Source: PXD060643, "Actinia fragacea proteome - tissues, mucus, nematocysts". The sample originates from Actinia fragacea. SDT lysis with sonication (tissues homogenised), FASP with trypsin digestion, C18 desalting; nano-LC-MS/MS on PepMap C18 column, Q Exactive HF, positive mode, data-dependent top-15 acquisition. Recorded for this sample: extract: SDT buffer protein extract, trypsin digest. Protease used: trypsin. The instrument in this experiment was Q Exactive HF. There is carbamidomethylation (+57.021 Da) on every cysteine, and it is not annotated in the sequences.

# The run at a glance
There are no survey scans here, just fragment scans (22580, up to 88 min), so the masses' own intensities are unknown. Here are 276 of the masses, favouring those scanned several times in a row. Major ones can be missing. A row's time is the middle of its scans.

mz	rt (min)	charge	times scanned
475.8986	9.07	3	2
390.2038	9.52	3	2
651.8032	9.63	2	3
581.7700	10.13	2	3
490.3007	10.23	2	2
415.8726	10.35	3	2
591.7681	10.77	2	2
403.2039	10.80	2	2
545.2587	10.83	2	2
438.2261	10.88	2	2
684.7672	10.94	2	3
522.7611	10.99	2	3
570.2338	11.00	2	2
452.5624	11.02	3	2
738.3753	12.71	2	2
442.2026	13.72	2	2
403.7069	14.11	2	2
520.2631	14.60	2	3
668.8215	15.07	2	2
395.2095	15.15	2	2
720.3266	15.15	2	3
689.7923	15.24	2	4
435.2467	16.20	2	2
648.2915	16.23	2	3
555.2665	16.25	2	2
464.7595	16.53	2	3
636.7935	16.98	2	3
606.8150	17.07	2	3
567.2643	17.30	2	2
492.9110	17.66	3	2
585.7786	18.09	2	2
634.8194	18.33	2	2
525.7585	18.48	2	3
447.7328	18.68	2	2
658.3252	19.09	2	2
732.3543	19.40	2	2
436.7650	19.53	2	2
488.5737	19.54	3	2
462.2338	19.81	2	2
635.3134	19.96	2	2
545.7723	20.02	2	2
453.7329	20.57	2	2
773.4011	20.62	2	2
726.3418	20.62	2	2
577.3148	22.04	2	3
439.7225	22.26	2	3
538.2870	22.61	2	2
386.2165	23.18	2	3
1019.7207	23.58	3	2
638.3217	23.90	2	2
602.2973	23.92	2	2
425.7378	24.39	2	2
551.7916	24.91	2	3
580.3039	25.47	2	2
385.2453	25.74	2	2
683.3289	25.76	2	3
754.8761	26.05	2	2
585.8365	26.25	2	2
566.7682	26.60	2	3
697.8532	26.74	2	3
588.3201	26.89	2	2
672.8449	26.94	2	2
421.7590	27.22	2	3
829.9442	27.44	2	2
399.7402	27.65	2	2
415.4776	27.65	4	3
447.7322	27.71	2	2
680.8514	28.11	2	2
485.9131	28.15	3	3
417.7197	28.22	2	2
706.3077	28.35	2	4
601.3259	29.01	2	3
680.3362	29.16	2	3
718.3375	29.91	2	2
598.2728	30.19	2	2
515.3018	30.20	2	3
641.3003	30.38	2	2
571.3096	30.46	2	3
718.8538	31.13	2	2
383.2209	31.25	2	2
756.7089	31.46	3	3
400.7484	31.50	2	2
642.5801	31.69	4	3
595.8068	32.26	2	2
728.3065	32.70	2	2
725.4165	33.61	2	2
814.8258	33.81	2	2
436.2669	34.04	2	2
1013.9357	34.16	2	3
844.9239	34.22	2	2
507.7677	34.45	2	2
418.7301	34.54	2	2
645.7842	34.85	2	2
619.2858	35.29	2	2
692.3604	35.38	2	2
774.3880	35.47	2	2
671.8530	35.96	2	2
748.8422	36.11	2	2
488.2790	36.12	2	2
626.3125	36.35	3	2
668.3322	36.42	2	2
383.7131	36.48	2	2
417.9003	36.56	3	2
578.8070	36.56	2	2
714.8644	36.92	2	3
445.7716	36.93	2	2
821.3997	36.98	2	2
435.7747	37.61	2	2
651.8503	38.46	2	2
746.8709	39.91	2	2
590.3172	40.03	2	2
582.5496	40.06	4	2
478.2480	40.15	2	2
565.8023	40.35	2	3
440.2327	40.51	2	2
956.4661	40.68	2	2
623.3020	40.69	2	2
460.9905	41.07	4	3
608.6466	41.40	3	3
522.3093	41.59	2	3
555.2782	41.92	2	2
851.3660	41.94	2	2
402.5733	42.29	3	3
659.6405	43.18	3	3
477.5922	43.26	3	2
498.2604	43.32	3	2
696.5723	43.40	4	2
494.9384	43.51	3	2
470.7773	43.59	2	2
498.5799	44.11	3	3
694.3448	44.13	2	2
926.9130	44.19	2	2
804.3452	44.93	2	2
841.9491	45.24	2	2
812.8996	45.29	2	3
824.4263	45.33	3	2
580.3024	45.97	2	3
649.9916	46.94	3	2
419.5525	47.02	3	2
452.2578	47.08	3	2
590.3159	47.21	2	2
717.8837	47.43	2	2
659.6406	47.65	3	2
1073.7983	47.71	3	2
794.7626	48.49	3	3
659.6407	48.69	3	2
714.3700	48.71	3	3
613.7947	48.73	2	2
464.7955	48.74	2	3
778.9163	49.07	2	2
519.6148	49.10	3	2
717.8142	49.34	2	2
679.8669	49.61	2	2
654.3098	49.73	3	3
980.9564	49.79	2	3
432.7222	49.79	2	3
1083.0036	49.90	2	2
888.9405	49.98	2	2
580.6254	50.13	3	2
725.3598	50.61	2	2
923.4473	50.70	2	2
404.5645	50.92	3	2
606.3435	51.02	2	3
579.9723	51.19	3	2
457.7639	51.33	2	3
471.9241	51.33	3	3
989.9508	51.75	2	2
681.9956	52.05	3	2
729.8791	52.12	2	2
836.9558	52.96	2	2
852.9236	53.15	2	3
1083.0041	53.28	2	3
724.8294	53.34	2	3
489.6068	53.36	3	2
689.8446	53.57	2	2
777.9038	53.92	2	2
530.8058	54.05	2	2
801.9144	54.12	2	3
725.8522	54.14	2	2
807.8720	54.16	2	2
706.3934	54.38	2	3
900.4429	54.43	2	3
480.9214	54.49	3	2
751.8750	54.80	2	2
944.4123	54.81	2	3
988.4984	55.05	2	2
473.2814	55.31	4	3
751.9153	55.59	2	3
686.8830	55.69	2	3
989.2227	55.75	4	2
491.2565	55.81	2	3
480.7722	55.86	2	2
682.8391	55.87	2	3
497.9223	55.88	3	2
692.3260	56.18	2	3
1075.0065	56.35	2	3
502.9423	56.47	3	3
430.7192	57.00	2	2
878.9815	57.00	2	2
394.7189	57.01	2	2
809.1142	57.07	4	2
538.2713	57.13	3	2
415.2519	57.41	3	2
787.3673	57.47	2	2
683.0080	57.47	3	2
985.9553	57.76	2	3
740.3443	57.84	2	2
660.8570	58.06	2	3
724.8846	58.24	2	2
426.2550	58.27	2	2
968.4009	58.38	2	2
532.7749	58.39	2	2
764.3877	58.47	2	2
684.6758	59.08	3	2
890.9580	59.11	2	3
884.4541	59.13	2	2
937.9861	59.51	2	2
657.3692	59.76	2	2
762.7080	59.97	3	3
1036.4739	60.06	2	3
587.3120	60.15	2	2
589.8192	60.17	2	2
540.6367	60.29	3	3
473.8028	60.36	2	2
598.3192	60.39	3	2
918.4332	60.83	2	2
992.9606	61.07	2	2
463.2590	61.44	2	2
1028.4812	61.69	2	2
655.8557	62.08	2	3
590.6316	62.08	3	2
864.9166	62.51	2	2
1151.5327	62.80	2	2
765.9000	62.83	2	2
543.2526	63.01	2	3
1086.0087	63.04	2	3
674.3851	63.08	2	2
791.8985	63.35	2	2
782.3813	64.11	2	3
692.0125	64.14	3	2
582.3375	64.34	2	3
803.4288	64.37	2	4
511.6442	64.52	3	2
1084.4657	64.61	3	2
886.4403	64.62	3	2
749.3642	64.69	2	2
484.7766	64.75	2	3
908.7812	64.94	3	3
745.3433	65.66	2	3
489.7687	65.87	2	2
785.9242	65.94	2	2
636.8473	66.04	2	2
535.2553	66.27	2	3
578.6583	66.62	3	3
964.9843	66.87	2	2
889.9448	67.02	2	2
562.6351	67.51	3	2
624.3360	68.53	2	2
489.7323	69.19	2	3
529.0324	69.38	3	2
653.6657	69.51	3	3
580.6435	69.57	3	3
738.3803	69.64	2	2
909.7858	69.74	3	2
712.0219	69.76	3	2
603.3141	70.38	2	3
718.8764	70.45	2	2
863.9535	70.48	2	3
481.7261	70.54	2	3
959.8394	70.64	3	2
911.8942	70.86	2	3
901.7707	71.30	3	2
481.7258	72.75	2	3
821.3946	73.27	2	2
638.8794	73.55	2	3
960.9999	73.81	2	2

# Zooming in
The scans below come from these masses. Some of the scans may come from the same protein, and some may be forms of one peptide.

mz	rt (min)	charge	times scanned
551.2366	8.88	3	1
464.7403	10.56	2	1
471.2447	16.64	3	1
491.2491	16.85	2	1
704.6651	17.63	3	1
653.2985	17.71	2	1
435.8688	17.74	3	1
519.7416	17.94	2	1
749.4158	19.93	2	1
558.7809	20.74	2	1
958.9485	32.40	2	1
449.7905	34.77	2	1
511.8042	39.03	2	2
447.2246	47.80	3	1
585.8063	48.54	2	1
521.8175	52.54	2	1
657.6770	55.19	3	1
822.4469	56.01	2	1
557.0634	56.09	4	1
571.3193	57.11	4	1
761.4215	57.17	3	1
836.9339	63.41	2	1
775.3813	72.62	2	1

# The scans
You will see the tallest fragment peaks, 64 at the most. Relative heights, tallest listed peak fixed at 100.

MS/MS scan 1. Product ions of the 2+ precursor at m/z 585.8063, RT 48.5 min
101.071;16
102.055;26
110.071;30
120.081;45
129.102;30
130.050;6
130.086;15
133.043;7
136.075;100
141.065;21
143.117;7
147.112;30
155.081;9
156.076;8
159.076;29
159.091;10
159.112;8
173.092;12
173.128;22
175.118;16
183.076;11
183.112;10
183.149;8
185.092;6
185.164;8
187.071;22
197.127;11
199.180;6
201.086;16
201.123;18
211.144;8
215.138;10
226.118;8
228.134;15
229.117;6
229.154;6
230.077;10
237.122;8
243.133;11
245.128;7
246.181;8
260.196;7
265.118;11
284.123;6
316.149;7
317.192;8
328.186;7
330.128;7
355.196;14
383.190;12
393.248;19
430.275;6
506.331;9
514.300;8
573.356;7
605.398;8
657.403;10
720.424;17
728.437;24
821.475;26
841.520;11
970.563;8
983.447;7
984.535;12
Putative peptide: GEYTDVIFVK - firm, 99%
From: Thioredoxin (LOC116302669, A0A6P8IM54, Actinia tenebrosa)
Labelled peaks: imm(E) (102.055); imm(F) (120.081); y1-H2O (129.102); y1-NH3 (130.086); imm(Y) (136.075); y1 (147.112); a2 (159.076); b2 (187.071); y2-NH3 (229.154); y2 (246.181); internal TDV (316.149); internal DVI (328.186); y3 (393.248); y4 (506.331); y5 (605.398); y6 (720.424); y7 (821.475); y8 (984.535)

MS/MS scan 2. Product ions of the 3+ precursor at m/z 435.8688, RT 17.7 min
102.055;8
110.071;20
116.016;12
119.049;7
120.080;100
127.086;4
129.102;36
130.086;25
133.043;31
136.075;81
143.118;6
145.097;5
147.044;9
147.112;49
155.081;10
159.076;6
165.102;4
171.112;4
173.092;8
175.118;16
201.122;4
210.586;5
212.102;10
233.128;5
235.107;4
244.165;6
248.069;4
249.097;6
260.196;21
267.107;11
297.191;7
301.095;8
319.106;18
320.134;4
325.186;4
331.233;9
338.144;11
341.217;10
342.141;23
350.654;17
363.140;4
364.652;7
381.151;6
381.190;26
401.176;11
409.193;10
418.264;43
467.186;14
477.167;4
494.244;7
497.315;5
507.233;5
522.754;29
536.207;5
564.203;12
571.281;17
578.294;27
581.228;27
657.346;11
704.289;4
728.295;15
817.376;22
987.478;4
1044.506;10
Putative peptide: AEHENFCSAIK - firm, 99%
From: Myotrophin-like (LOC116294760, A0A6P8HS28, Actinia tenebrosa)
Labelled peaks: imm(E) (102.055); imm(H) (110.071); imm(F) (120.080); y1-H2O (129.102); y1-NH3 (130.086); imm(C(cam)) (133.043); y1 (147.112); internal SA (159.076); a2 (173.092); y4-NH3 2+ (201.122); internal CS (248.069); internal EH-H2O (249.097); y2 (260.196); internal EH (267.107); internal CSA-H2O (301.095); internal CSA (319.106); b3-H2O (320.134); y3 (331.233); b3 (338.144); internal HEN-H2O (363.140); b6 2+ (364.652); internal HEN (381.151); y4 (418.264); b4 (467.186); b5-NH3 (564.203); y5 (578.294); b5 (581.228); b6 (728.295)

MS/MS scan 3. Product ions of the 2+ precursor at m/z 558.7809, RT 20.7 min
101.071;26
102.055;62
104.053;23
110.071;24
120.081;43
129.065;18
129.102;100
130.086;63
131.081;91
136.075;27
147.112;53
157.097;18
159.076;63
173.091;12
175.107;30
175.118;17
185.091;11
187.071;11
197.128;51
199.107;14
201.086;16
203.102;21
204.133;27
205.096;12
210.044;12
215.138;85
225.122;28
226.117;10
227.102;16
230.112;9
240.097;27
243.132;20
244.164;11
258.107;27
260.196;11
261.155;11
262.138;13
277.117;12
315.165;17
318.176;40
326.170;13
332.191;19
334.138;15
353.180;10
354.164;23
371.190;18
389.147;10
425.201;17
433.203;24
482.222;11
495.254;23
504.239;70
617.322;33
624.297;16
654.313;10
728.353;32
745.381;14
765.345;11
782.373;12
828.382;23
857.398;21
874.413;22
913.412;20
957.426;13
Putative peptide: ELEQIADGNK - firm, 99%
From: Coadhesin-like (LOC116295811, A0A6P8I3W4, Actinia tenebrosa)
Labelled peaks: imm(Q) (101.071); a1 (102.055); y1-H2O (129.102); y1-NH3 (130.086); y1 (147.112); a2 (215.138); b2-H2O (225.122); b2 (243.132); y2 (261.155); y3 (318.176); internal LEQ-H2O (353.180); b3-H2O (354.164); internal LEQ (371.190); y4 (433.203); b4-H2O (482.222); y5 (504.239); y6 (617.322); y7-NH3 (728.353); y7 (745.381); y8-NH3 (857.398)

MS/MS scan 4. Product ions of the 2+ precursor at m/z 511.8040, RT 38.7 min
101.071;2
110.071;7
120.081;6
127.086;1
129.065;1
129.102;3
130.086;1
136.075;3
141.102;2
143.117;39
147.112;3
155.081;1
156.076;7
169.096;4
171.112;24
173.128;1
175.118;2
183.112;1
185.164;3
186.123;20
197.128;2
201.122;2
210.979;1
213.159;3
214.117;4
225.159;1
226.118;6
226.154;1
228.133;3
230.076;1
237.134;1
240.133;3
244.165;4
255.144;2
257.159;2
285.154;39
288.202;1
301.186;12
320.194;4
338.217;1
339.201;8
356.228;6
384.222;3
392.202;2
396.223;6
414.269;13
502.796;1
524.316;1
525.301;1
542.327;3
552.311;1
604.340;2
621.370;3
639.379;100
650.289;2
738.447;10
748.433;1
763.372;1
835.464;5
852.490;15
Putative peptide: GLNVPQLGPK - firm, 99%
From: Myophilin-like (LOC116290245, A0A6P8HDH6, Actinia tenebrosa)
Labelled peaks: imm(Q) (101.071); internal GP-CO (127.086); y1-H2O (129.102); y1-NH3 (130.086); a2 (143.117); y1 (147.112); internal GP (155.081); b2 (171.112); internal NV-CO (186.123); internal VP (197.128); internal NV (214.117); internal PQ (226.118); y2-H2O (226.154); internal LN (228.133); y2 (244.165); a3 (257.159); b3 (285.154); y3 (301.186); y6 2+ (320.194); internal PQL (339.201); a4 (356.228); b4 (384.222); internal PQLG (396.223); y4 (414.269); precursor-H2O 2+ (502.796); y5-NH3 (525.301); y5 (542.327); y6 (639.379); y7 (738.447); y8-NH3 (835.464); y8 (852.490)

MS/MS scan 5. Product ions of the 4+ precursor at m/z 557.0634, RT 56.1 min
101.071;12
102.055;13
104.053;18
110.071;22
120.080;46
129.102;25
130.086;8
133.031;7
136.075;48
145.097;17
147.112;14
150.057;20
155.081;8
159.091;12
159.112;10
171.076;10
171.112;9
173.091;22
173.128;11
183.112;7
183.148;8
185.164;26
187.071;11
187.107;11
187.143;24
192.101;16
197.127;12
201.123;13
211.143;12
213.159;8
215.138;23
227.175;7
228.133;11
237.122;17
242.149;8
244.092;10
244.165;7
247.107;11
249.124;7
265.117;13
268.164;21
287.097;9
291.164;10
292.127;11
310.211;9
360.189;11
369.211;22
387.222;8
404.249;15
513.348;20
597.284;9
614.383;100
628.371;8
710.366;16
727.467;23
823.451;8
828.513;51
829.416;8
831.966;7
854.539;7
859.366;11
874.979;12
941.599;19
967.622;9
Putative peptide: YTIVSGGTDNHLILLDLRPK - good, 90%
From: Serine hydroxymethyltransferase (LOC116295461, A0A6P8HUZ8, Actinia tenebrosa)
Labelled peaks: imm(H) (110.071); y1-H2O (129.102); y1-NH3 (130.086); imm(Y) (136.075); y1 (147.112); a2 (237.122); y2 (244.165); b2-H2O (247.107); b2 (265.117); b3-H2O (360.189); y4 (513.348); y5 (628.371); y7 (854.539); y16 2+ (874.979); y8 (967.622)

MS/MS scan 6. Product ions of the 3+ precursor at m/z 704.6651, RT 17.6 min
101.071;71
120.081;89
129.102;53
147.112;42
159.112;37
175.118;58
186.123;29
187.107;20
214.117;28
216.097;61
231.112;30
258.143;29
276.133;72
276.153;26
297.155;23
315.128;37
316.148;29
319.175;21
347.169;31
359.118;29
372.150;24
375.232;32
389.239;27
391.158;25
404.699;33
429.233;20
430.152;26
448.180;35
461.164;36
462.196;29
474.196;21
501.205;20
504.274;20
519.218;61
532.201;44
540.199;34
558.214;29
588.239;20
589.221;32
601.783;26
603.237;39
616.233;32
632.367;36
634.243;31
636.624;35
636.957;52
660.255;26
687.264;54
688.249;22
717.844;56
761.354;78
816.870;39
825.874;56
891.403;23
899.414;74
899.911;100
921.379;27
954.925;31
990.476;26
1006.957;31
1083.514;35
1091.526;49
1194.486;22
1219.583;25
Putative peptide: VSQFESSQQTN[Deamidated]QDKETVR - fair, 70% or VSQFESSQQTNQ[Deamidated]DKETVR - speculative, 30%
From: Uncharacterized protein LOC116306017 (LOC116306017, A0A6P8IWX7, Actinia tenebrosa)
Labelled peaks (top candidate): imm(Q) (101.071); imm(F) (120.081); a2 (159.112); y1 (175.118); b2 (187.107); b3-H2O (297.155); internal N[Deamidated]QD (359.118); y3 (375.232); y4 (504.274); y10-NH3 2+ (601.783); y5 (632.367); y12 2+ (717.844); y13 2+ (761.354); y14-H2O 2+ (816.870); y14 2+ (825.874); y15 2+ (899.414); y15 2+ iso1 (899.911); y16-NH3 2+ (954.925); y8 (990.476); y17 2+ (1006.957); y9 (1091.526); y10 (1219.583)

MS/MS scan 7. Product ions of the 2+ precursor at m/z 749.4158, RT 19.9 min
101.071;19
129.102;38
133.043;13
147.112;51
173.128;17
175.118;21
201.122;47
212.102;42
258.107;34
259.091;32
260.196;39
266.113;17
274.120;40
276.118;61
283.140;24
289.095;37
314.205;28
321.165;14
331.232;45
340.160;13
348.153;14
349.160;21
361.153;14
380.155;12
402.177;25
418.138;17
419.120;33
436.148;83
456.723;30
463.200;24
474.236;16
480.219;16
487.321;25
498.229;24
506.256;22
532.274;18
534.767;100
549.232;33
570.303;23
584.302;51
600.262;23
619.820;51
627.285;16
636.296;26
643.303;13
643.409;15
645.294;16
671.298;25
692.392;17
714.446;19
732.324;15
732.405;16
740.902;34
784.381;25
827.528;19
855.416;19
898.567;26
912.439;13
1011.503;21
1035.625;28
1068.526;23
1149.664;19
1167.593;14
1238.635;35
Putative peptide: GGPHNHAIAGVGVALK - firm, 99%
From: Serine hydroxymethyltransferase (LOC116295461, A0A6P8HUZ8, Actinia tenebrosa)
Labelled peaks: y1-H2O (129.102); y1 (147.112); b3 (212.102); y2 (260.196); y3-NH3 (314.205); a4 (321.165); y3 (331.232); b4 (349.160); b10 2+ (456.723); b5 (463.200); y5 (487.321); b11 2+ (506.256); b12 2+ (534.767); b13 2+ (584.302); b6 (600.262); b14 2+ (619.820); a7 (643.303); y7 (643.409); b7 (671.298); y14 2+ (692.392); y8 (714.446); precursor-NH3 2+ (740.902); b8 (784.381); y9 (827.528); b9 (855.416); y10 (898.567); b10 (912.439); b11 (1011.503); y11 (1035.625); b12 (1068.526); y12 (1149.664); b13 (1167.593); b14 (1238.635)

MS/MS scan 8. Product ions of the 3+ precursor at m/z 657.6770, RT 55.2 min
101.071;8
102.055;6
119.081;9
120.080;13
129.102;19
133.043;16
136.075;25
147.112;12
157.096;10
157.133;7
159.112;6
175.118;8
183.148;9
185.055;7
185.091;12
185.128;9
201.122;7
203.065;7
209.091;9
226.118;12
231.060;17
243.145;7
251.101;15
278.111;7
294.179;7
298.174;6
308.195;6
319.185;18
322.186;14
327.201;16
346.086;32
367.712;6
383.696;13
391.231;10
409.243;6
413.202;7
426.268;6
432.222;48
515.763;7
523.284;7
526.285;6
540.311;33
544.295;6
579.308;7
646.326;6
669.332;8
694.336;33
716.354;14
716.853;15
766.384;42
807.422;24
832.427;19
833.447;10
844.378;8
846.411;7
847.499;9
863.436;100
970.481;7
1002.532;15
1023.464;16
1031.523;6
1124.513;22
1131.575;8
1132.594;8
Putative peptide: NKPSIPPITCPPAFEFR - firm, 99%
From: Sperm-associated antigen 17-like isoform X1 (LOC116290237, A0A6P8HDG3, Actinia tenebrosa)
Labelled peaks: imm(E) (102.055); imm(F) (120.080); imm(C(cam)) (133.043); internal PS-CO (157.096); y1 (175.118); internal PS (185.091); internal SI (201.122); y3 2+ (226.118); b2 (243.145); internal PSI (298.174); internal IPP (308.195); b6 2+ (319.185); y2 (322.186); b7 2+ (367.712); y6 2+ (383.696); internal PPIT (409.243); internal KPSI (426.268); y7 2+ (432.222); b5-NH3 (523.284); b5 (540.311); y5 (669.332); y12 2+ (716.354); y12 2+ iso1 (716.853); y6 (766.384); y7-NH3 (846.411); b8 (847.499); y7 (863.436); y8 (1023.464); y9 (1124.513)

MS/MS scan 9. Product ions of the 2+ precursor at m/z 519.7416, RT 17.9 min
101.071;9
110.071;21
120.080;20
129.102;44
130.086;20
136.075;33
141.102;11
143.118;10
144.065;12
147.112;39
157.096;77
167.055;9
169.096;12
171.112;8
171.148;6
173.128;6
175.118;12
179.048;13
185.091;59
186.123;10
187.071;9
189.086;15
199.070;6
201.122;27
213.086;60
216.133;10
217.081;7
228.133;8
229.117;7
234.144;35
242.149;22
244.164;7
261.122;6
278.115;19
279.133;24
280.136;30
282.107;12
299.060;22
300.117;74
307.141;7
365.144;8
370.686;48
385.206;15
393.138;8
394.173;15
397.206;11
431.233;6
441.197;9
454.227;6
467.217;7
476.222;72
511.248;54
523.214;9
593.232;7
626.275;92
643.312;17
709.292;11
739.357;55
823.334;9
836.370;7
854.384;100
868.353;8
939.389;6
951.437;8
Putative peptide: SPDIDGGYSK - firm, 99%
From: Coadhesin-like (LOC116295811, A0A6P8I3W4, Actinia tenebrosa)
Labelled peaks: y1-H2O (129.102); y1-NH3 (130.086); imm(Y) (136.075); y1 (147.112); a2 (157.096); b2 (185.091); internal DI-CO (201.122); internal PD (213.086); y2-H2O (216.133); internal DI (229.117); y2 (234.144); b3-H2O (282.107); b3 (300.117); internal GGYS (365.144); internal DGGY (393.138); y3 (397.206); internal PDID (441.197); y4 (454.227); y9-H2O 2+ (467.217); y9 2+ (476.222); y5 (511.248); y6 (626.275); y7 (739.357); y8-H2O (836.370); y8 (854.384); y9 (951.437)

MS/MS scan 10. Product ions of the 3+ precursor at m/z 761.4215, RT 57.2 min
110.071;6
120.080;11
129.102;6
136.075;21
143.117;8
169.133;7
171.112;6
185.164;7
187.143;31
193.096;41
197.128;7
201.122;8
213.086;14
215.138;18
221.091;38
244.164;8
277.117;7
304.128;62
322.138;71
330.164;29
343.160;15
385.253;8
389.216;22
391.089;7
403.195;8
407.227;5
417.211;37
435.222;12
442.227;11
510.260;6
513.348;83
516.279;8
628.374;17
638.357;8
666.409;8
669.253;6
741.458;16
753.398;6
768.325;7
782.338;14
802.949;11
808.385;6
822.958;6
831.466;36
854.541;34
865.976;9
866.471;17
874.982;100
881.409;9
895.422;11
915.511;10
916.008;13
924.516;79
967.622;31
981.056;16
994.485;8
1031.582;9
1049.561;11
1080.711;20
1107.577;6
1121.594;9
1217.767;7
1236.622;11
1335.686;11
Relative to scan 5, this peptide measures about 57.02 Da heavier. The peaks in common include that scan's y2, y4, y5, y7, y8 and y16 2+. Shifted by that mass: that scan's b2 to 322.138 (b3 here).
Putative peptide: GYTIVSGGTDNHLILLDLRPK - firm, 99%
From: Serine hydroxymethyltransferase (LOC116295461, A0A6P8HUZ8, Actinia tenebrosa)
Labelled peaks: imm(H) (110.071); y1-H2O (129.102); imm(Y) (136.075); internal TI-CO (187.143); a2 (193.096); internal TI-H2O (197.128); internal TI (215.138); b2 (221.091); y2 (244.164); b3-H2O (304.128); b3 (322.138); a4 (407.227); b4-H2O (417.211); b4 (435.222); y4 (513.348); b5-H2O (516.279); y5 (628.374); y11 2+ (666.409); y6 (741.458); y14 2+ (802.949); y15-NH3 2+ (822.958); y15 2+ (831.466); y7 (854.541); y16-H2O 2+ (865.976); y16-NH3 2+ (866.471); y16 2+ (874.982); y17-H2O 2+ (915.511); y17-NH3 2+ (916.008); y17 2+ (924.516); y8 (967.622); y18 2+ (981.056); y19 2+ (1031.582); y9 (1080.711); y10 (1217.767)

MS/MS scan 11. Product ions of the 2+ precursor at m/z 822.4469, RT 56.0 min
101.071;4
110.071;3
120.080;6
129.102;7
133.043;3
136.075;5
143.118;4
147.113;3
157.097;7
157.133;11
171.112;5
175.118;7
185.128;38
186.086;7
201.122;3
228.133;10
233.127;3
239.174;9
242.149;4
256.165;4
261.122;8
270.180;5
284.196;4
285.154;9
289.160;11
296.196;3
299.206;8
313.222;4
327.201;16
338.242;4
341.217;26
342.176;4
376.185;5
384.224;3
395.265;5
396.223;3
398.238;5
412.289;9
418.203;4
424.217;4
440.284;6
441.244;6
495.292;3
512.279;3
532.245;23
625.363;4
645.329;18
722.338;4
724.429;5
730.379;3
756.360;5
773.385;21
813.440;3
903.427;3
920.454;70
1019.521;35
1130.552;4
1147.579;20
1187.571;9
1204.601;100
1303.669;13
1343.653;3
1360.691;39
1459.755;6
Putative peptide: IAVGVGQVFQINENR - firm, 99%
From: Coadhesin-like (LOC116295811, A0A6P8I3W4, Actinia tenebrosa)
Labelled peaks: imm(Q) (101.071); imm(F) (120.080); internal VG-CO (129.102); internal AV-CO (143.118); internal VG (157.097); a2 (157.133); internal AV (171.112); y1 (175.118); b2 (185.128); internal GQ (186.086); internal QV (228.133); internal QI (242.149); internal VGV (256.165); b3 (284.196); internal VGQ (285.154); y2 (289.160); a4 (313.222); internal AVGV (327.201); b4 (341.217); internal GVGQ (342.176); internal VGQV (384.224); a5 (412.289); y3 (418.203); b5 (440.284); y4 (532.245); b7 (625.363); y5 (645.329); b8 (724.429); y13 2+ (730.379); y6-NH3 (756.360); y6 (773.385); precursor-H2O 2+ (813.440); y7-NH3 (903.427); y7 (920.454); y8 (1019.521); y9-NH3 (1130.552); y9 (1147.579); y10-NH3 (1187.571); y10 (1204.601); y11 (1303.669); y12-NH3 (1343.653); y12 (1360.691); y13 (1459.755)

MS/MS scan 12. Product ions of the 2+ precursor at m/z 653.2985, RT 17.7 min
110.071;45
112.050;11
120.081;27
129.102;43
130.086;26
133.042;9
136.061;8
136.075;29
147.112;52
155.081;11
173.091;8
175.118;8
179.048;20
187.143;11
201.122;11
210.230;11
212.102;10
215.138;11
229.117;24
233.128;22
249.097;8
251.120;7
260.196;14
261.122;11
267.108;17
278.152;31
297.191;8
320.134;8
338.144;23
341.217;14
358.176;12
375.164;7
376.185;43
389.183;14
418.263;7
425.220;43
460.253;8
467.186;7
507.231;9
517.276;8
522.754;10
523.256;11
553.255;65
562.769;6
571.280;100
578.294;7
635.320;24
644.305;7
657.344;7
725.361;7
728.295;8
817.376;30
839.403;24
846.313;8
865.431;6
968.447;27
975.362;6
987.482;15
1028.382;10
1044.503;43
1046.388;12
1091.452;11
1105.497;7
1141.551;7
The same neutral mass as scan 2, at another charge and at about the same time. Recurring here: that scan's b3, b4, b6, y1, y2, y4 and y5.
Putative peptide: AEHENFCSAIK - firm, 99%
From: Myotrophin-like (LOC116294760, A0A6P8HS28, Actinia tenebrosa)
Labelled peaks: imm(H) (110.071); imm(F) (120.081); y1-H2O (129.102); y1-NH3 (130.086); imm(C(cam)) (133.042); y1 (147.112); a2 (173.091); y2 (260.196); b3-H2O (320.134); b3 (338.144); y4 (418.263); b4 (467.186); y9 2+ (553.255); y5 (578.294); y6 (725.361); b6 (728.295); y7 (839.403); y8 (968.447); b8 (975.362); b9-H2O (1028.382); b9 (1046.388); y9 (1105.497)

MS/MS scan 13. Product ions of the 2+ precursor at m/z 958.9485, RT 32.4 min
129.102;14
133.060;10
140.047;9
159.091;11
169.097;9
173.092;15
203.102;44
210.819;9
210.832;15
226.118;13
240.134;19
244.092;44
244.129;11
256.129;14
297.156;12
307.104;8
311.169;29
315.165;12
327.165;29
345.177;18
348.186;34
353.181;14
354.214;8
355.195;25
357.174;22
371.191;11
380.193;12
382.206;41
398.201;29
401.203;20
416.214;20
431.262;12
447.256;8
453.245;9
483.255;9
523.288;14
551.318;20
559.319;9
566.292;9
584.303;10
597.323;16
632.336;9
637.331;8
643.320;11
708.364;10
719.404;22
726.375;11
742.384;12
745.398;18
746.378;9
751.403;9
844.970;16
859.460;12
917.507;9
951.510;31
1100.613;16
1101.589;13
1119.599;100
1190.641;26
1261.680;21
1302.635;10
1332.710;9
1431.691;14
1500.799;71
Putative peptide: DQLEESNNQLNNAVSNK - firm, 99%
From: Serine/threonine-protein kinase 31-like (LOC116298377, A0A6P8I296, Actinia tenebrosa)
Labelled peaks: y1-H2O (129.102); b2 (244.092); y2-NH3 (244.129); y3 (348.186); b3 (357.174); y4 (447.256); y6 (632.336); y7 (746.378); y8 (859.460); y12 (1302.635); y13 (1431.691)

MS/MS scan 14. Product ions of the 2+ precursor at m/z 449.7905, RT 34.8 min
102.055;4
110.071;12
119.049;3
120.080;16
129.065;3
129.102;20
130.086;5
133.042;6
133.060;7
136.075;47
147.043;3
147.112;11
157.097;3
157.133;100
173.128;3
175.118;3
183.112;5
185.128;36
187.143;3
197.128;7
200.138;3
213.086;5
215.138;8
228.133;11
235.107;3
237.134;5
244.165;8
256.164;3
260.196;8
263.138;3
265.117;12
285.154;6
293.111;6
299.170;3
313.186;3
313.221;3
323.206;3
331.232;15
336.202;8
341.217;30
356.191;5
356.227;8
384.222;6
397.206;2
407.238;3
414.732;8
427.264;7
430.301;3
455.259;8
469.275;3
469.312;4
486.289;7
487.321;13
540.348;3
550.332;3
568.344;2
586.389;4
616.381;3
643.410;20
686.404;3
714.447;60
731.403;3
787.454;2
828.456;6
Against scan 7, this peptide measures about 599.25 Da lighter. Shared peaks include scan 7's y1, y2, y3, y5, y7 and y8. Moved by the same mass: scan 7's b8 to 185.128 (b2 here), b9 to 256.164 (b3 here), b10 to 313.186 (b4 here), b12 to 469.275 (b6 here), b13 to 568.344 (b7 here).
Putative peptide: AIAGVGVALK - firm, 99%
From: Serine hydroxymethyltransferase (LOC116295461, A0A6P8HUZ8, Actinia tenebrosa)
Labelled peaks: internal AG (129.065); y1-H2O (129.102); y1-NH3 (130.086); y1 (147.112); internal GV (157.097); a2 (157.133); b2 (185.128); internal AGV (228.133); y5 2+ (244.165); b3 (256.164); y2 (260.196); internal AGVG (285.154); b4 (313.186); y3-H2O (313.221); y3 (331.232); internal IAGV (341.217); y4 (430.301); b6 (469.275); y5 (487.321); a7 (540.348); b7-H2O (550.332); b7 (568.344); y6 (586.389); y7 (643.410); y8 (714.447)

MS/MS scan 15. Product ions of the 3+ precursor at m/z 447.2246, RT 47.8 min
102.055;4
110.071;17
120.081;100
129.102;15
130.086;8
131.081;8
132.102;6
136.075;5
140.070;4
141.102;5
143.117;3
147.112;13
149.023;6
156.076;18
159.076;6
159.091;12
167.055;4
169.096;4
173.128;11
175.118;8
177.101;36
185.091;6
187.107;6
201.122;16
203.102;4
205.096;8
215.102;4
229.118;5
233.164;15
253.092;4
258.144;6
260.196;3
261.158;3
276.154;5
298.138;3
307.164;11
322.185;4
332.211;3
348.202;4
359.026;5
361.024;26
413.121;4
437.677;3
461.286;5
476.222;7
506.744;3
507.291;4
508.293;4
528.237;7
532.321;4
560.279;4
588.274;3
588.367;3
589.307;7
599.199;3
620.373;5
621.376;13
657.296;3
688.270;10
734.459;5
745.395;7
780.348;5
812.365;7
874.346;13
Putative peptide: VDLSISHDGFLH - tentative, 45%
From: Cilia- and flagella-associated protein 161-like (LOC116299933, A0A6P8IDR7, Actinia tenebrosa), if the peptide is right
Labelled peaks: imm(H) (110.071); imm(F) (120.081); y1 (156.076); a2 (187.107); b2 (215.102); y9 2+ (506.744); y5 (588.274); y7 (812.365)

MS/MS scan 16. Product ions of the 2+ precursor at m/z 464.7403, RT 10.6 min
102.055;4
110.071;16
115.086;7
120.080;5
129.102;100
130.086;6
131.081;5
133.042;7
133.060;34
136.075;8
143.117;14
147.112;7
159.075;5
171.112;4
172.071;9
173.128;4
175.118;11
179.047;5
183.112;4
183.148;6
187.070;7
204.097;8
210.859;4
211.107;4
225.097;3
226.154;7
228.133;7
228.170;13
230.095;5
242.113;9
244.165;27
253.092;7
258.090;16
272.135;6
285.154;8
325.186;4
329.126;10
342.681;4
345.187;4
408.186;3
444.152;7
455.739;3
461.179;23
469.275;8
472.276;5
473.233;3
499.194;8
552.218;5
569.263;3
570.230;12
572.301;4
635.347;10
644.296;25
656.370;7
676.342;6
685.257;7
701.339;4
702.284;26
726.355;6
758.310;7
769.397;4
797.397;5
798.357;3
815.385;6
Putative peptide: LNEVNDPK - good, 90%
From: Serine/threonine-protein kinase 31-like (LOC116298377, A0A6P8I296, Actinia tenebrosa)
Labelled peaks: imm(E) (102.055); y1-H2O (129.102); y1-NH3 (130.086); y1 (147.112); b2-NH3 (211.107); y2-H2O (226.154); b2 (228.133); y2 (244.165); y4 (473.233); y5 (572.301); y6 (701.339); y7-NH3 (798.357); y7 (815.385)

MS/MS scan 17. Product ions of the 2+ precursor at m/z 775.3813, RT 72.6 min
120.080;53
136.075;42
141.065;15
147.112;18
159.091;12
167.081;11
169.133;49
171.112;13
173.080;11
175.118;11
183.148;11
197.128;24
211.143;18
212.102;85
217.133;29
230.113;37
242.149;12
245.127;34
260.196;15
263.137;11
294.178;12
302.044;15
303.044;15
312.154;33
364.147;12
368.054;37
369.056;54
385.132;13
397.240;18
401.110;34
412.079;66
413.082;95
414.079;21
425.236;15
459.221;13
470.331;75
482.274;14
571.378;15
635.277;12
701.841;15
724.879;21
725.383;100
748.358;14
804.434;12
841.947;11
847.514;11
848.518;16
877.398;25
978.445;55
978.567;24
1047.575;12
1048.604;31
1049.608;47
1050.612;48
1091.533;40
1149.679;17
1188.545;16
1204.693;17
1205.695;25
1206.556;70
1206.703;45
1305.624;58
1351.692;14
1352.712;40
Putative peptide: FPVDLTELMAEER - firm, 99%
From: Alanine--tRNA ligase (LOC116300691, A0A6P8IFK1, Actinia tenebrosa)
Labelled peaks: imm(F) (120.080); y1 (175.118); a2 (217.133); b2 (245.127); internal PVD (312.154); internal PVDL (425.236); b4 (459.221); y5 (635.277); y12 2+ (701.841); y6 (748.358); y7 (877.398); y8 (978.445); y9 (1091.533); y10-H2O (1188.545); y10 (1206.556); y11 (1305.624)

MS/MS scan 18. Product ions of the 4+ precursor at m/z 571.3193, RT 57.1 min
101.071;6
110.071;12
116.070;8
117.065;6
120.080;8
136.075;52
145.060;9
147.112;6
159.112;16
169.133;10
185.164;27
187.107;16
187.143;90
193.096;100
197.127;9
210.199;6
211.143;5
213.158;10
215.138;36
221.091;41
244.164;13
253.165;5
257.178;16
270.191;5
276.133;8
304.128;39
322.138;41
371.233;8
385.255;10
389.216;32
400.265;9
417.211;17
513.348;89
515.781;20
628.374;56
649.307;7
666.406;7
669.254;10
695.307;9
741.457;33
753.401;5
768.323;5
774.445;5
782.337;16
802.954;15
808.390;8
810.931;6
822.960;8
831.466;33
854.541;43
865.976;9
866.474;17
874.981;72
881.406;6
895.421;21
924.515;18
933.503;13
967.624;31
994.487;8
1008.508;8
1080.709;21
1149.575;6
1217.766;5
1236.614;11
Same neutral mass as scan 10, in a different charge state and at about the same time. The peaks in common include that scan's y8, y9, y10, y11 2+, y14 2+, y15 2+, y16 2+ and y17 2+.
Putative peptide: GYTIVSGGTDNHLILLDLRPK - firm, 99%
From: Serine hydroxymethyltransferase (LOC116295461, A0A6P8HUZ8, Actinia tenebrosa)
Labelled peaks: imm(H) (110.071); internal SG-CO (117.065); imm(Y) (136.075); internal SG (145.060); y1 (147.112); internal VS-CO (159.112); internal IV-CO (185.164); internal VS (187.107); internal TI-CO (187.143); a2 (193.096); internal TI-H2O (197.127); internal IV (213.158); internal TI (215.138); b2 (221.091); y2 (244.164); y4 2+ (257.178); internal LR (270.191); b3-H2O (304.128); b3 (322.138); y6 2+ (371.233); y3 (400.265); b4-H2O (417.211); y4 (513.348); y5 (628.374); b13-H2O 2+ (649.307); y11 2+ (666.406); y6 (741.457); y13 2+ (774.445); y14 2+ (802.954); y15-NH3 2+ (822.960); y15 2+ (831.466); y7 (854.541); y16-H2O 2+ (865.976); y16-NH3 2+ (866.474); y16 2+ (874.981); y17 2+ (924.515); y8 (967.624); y9 (1080.709); y10 (1217.766)

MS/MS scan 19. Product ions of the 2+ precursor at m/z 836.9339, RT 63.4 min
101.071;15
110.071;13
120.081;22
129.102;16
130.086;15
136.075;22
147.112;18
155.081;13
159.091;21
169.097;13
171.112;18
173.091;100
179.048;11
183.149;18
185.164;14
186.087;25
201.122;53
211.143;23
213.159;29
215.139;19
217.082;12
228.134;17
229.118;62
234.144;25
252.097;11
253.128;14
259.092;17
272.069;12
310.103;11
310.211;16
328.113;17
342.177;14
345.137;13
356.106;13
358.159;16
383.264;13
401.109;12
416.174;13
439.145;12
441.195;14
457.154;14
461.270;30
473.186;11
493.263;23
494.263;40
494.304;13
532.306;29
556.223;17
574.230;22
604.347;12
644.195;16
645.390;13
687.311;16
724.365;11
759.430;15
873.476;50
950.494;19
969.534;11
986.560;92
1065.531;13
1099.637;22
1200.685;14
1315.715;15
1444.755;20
Putative peptide: VEEDTIINNLANLSK - good, 90%
From: Serine/threonine-protein kinase 31-like (LOC116298377, A0A6P8I296, Actinia tenebrosa)
Labelled peaks: y1-H2O (129.102); y1-NH3 (130.086); y1 (147.112); internal AN (186.087); a2 (201.122); internal TI (215.139); internal DT (217.082); internal IN (228.134); b2 (229.118); y2 (234.144); internal EE (259.092); internal INN (342.177); b3 (358.159); y4 (461.270); b4 (473.186); y5 (532.306); b5-H2O (556.223); b5 (574.230); y6 (645.390); b6 (687.311); y7 (759.430); y8 (873.476); y9-NH3 (969.534); y9 (986.560); y10 (1099.637); y11 (1200.685); y12 (1315.715); y13 (1444.755)

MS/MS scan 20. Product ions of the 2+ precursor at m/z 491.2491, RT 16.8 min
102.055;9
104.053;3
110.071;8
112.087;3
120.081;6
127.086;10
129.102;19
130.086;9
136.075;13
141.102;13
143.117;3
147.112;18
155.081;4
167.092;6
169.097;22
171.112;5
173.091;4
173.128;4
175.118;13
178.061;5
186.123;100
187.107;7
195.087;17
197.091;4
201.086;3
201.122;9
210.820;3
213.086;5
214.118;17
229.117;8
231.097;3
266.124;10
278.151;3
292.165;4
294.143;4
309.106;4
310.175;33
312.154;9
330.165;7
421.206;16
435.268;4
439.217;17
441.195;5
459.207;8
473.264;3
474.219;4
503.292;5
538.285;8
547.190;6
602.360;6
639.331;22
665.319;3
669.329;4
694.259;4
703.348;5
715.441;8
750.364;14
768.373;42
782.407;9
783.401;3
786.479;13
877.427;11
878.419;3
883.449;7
Putative peptide: NVETVEYK - firm, 99%
From: ADP-ribosylation factor (LOC116301791, A0A6P8IJ18, Actinia tenebrosa)
Labelled peaks: imm(E) (102.055); y1-H2O (129.102); y1-NH3 (130.086); imm(Y) (136.075); y1 (147.112); internal TV-CO (173.128); a2 (186.123); b2-NH3 (197.091); internal TV (201.122); internal ET-H2O (213.086); b2 (214.118); internal VE (229.117); internal ET (231.097); y2-H2O (292.165); y2 (310.175); internal VET-H2O (312.154); internal VET (330.165); y3-H2O (421.206); y3 (439.217); internal ETVE (459.207); y4 (538.285); y5 (639.331); y6-H2O (750.364); y6 (768.373)

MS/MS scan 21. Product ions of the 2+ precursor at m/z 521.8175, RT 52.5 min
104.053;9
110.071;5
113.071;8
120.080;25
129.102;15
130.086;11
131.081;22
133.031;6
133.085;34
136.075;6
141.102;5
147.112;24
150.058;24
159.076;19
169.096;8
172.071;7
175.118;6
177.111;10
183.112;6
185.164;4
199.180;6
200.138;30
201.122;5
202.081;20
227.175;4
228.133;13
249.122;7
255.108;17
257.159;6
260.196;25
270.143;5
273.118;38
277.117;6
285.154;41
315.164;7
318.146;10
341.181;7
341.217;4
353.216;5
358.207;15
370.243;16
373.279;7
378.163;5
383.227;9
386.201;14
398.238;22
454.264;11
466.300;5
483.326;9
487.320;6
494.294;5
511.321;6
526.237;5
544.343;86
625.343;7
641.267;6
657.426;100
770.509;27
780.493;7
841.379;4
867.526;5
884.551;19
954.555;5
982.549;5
Putative peptide: ASNLLGNILK - firm, 99%
From: Cilia- and flagella-associated protein 161-like (LOC116299933, A0A6P8IDR7, Actinia tenebrosa)
Labelled peaks: y1-H2O (129.102); y1-NH3 (130.086); a2 (131.081); y1 (147.112); b2 (159.076); internal GN (172.071); internal LL-CO (199.180); internal NL-CO (200.138); internal SN (202.081); internal LL (227.175); internal NL (228.133); b3-H2O (255.108); y2 (260.196); b3 (273.118); internal LGN (285.154); internal SNL (315.164); internal NLL (341.217); a4 (358.207); y3 (373.279); b4 (386.201); internal NLLG (398.238); y4 (487.320); y5 (544.343); y6 (657.426); y7 (770.509); y8-NH3 (867.526); y8 (884.551); y9-NH3 (954.555)

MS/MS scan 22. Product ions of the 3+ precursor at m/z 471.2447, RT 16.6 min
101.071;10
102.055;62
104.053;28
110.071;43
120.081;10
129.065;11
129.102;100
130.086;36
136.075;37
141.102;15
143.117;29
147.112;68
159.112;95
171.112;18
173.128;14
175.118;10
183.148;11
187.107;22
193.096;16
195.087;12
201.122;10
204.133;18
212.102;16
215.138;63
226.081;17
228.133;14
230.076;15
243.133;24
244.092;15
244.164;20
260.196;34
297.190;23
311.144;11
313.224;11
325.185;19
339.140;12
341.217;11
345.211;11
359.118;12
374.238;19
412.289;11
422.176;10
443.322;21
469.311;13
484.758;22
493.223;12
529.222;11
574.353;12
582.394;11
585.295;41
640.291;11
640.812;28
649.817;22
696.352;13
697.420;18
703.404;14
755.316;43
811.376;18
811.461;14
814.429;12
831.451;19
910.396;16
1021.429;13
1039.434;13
Putative peptide: IEGSGHQESLNIK - firm, 99%
From: Src substrate cortactin-like (LOC116293864, A0A6P8HNF6, Actinia tenebrosa)
Labelled peaks: imm(Q) (101.071); imm(E) (102.055); imm(H) (110.071); y1-H2O (129.102); y1-NH3 (130.086); y1 (147.112); a2 (215.138); b2 (243.133); y4 2+ (244.164); y2 (260.196); internal GSGH (339.140); internal LNI (341.217); y3 (374.238); y4-H2O (469.311); y8 2+ (484.758); y5 (574.353); y11 2+ (585.295); y12-H2O 2+ (640.812); y12 2+ (649.817); y7-NH3 (814.429); y7 (831.451)

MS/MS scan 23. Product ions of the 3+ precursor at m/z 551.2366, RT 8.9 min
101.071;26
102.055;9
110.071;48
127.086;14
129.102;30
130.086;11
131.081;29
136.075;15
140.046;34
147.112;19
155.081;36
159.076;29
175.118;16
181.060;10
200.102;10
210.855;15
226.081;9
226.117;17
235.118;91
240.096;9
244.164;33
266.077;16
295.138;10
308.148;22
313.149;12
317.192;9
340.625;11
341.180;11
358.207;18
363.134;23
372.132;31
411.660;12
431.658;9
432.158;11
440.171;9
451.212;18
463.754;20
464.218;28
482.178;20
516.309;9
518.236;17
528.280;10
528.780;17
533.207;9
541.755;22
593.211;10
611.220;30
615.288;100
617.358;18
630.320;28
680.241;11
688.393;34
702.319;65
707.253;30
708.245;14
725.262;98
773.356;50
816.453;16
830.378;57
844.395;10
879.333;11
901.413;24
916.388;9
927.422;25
Putative peptide: HPSCENPGASPCNPK - firm, 99%
From: Uncharacterized protein LOC116306017 (LOC116306017, A0A6P8IWX7, Actinia tenebrosa)
Labelled peaks: imm(E) (102.055); imm(H) (110.071); internal PG-CO (127.086); y1-H2O (129.102); y1-NH3 (130.086); internal AS-CO (131.081); y1 (147.112); internal PG (155.081); internal AS (159.076); internal PGA (226.117); b2 (235.118); y2 (244.164); y5 2+ (308.148); internal PGAS (313.149); y3-NH3 (341.180); y3 (358.207); b6 2+ (363.134); internal PCN (372.132); b7 2+ (411.660); b8-NH3 2+ (431.658); b8 2+ (440.171); y9 2+ (464.218); b4 (482.178); y4 (518.236); b5-H2O (593.211); b5 (611.220); y5 (615.288); y6 (702.319); b6-H2O (707.253); b6 (725.262); y7 (773.356); y8 (830.378); b8 (879.333); y9 (927.422)

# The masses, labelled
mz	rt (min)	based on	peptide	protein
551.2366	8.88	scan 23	HPSCENPGASPCNPK	Uncharacterized protein LOC116306017 (A0A6P8IWX7)
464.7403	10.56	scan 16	LNEVNDPK	Serine/threonine-protein kinase 31-like (A0A6P8I296)
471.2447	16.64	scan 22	IEGSGHQESLNIK	Src substrate cortactin-like (A0A6P8HNF6)
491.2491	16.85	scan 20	NVETVEYK	ADP-ribosylation factor (A0A6P8IJ18)
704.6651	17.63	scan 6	VSQFESSQQTN[Deamidated]QDKETVR (site uncertain)	Uncharacterized protein LOC116306017 (A0A6P8IWX7)
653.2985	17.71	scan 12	AEHENFCSAIK	Myotrophin-like (A0A6P8HS28)
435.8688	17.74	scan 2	AEHENFCSAIK	Myotrophin-like (A0A6P8HS28)
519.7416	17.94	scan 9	SPDIDGGYSK	Coadhesin-like (A0A6P8I3W4)
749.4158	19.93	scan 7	GGPHNHAIAGVGVALK	Serine hydroxymethyltransferase (A0A6P8HUZ8)
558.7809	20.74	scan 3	ELEQIADGNK	Coadhesin-like (A0A6P8I3W4)
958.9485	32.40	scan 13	DQLEESNNQLNNAVSNK	Serine/threonine-protein kinase 31-like (A0A6P8I296)
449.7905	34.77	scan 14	AIAGVGVALK	Serine hydroxymethyltransferase (A0A6P8HUZ8)
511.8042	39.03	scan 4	GLNVPQLGPK	Myophilin-like (A0A6P8HDH6)
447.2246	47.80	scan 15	VDLSISHDGFLH (only a guess)	Cilia- and flagella-associated protein 161-like (A0A6P8IDR7), if the peptide is right
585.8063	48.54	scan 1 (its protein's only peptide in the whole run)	GEYTDVIFVK	Thioredoxin (A0A6P8IM54) (rests on one peptide)
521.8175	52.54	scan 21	ASNLLGNILK	Cilia- and flagella-associated protein 161-like (A0A6P8IDR7)
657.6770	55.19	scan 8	NKPSIPPITCPPAFEFR	Sperm-associated antigen 17-like isoform X1 (A0A6P8HDG3)
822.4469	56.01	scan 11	IAVGVGQVFQINENR	Coadhesin-like (A0A6P8I3W4)
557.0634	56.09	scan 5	YTIVSGGTDNHLILLDLRPK	Serine hydroxymethyltransferase (A0A6P8HUZ8)
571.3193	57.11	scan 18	GYTIVSGGTDNHLILLDLRPK	Serine hydroxymethyltransferase (A0A6P8HUZ8)
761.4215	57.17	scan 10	GYTIVSGGTDNHLILLDLRPK	Serine hydroxymethyltransferase (A0A6P8HUZ8)
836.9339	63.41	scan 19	VEEDTIINNLANLSK	Serine/threonine-protein kinase 31-like (A0A6P8I296)
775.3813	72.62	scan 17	FPVDLTELMAEER	Alanine--tRNA ligase (A0A6P8IFK1)

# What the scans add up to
- Scans 3, 9 and 11: 3 peptides of Coadhesin-like (LOC116295811, A0A6P8I3W4, Actinia tenebrosa). These scans cover residues 163-172 and 370-394 of its 422 residues.
- Scans 5, 7, 10, 14 and 18: 4 peptides of Serine hydroxymethyltransferase (LOC116295461, A0A6P8HUZ8, Actinia tenebrosa). These scans cover residues 315-330 and 359-379 of its 495 residues.
- Scans 6 and 23: 2 peptides of Uncharacterized protein LOC116306017 (LOC116306017, A0A6P8IWX7, Actinia tenebrosa). These scans cover residues 133-150 and 353-367 of its 725 residues.
- Scans 13, 16 and 19: 3 peptides of Serine/threonine-protein kinase 31-like (LOC116298377, A0A6P8I296, Actinia tenebrosa). These scans cover residues 199-206, 366-382 and 713-727 of its 1005 residues.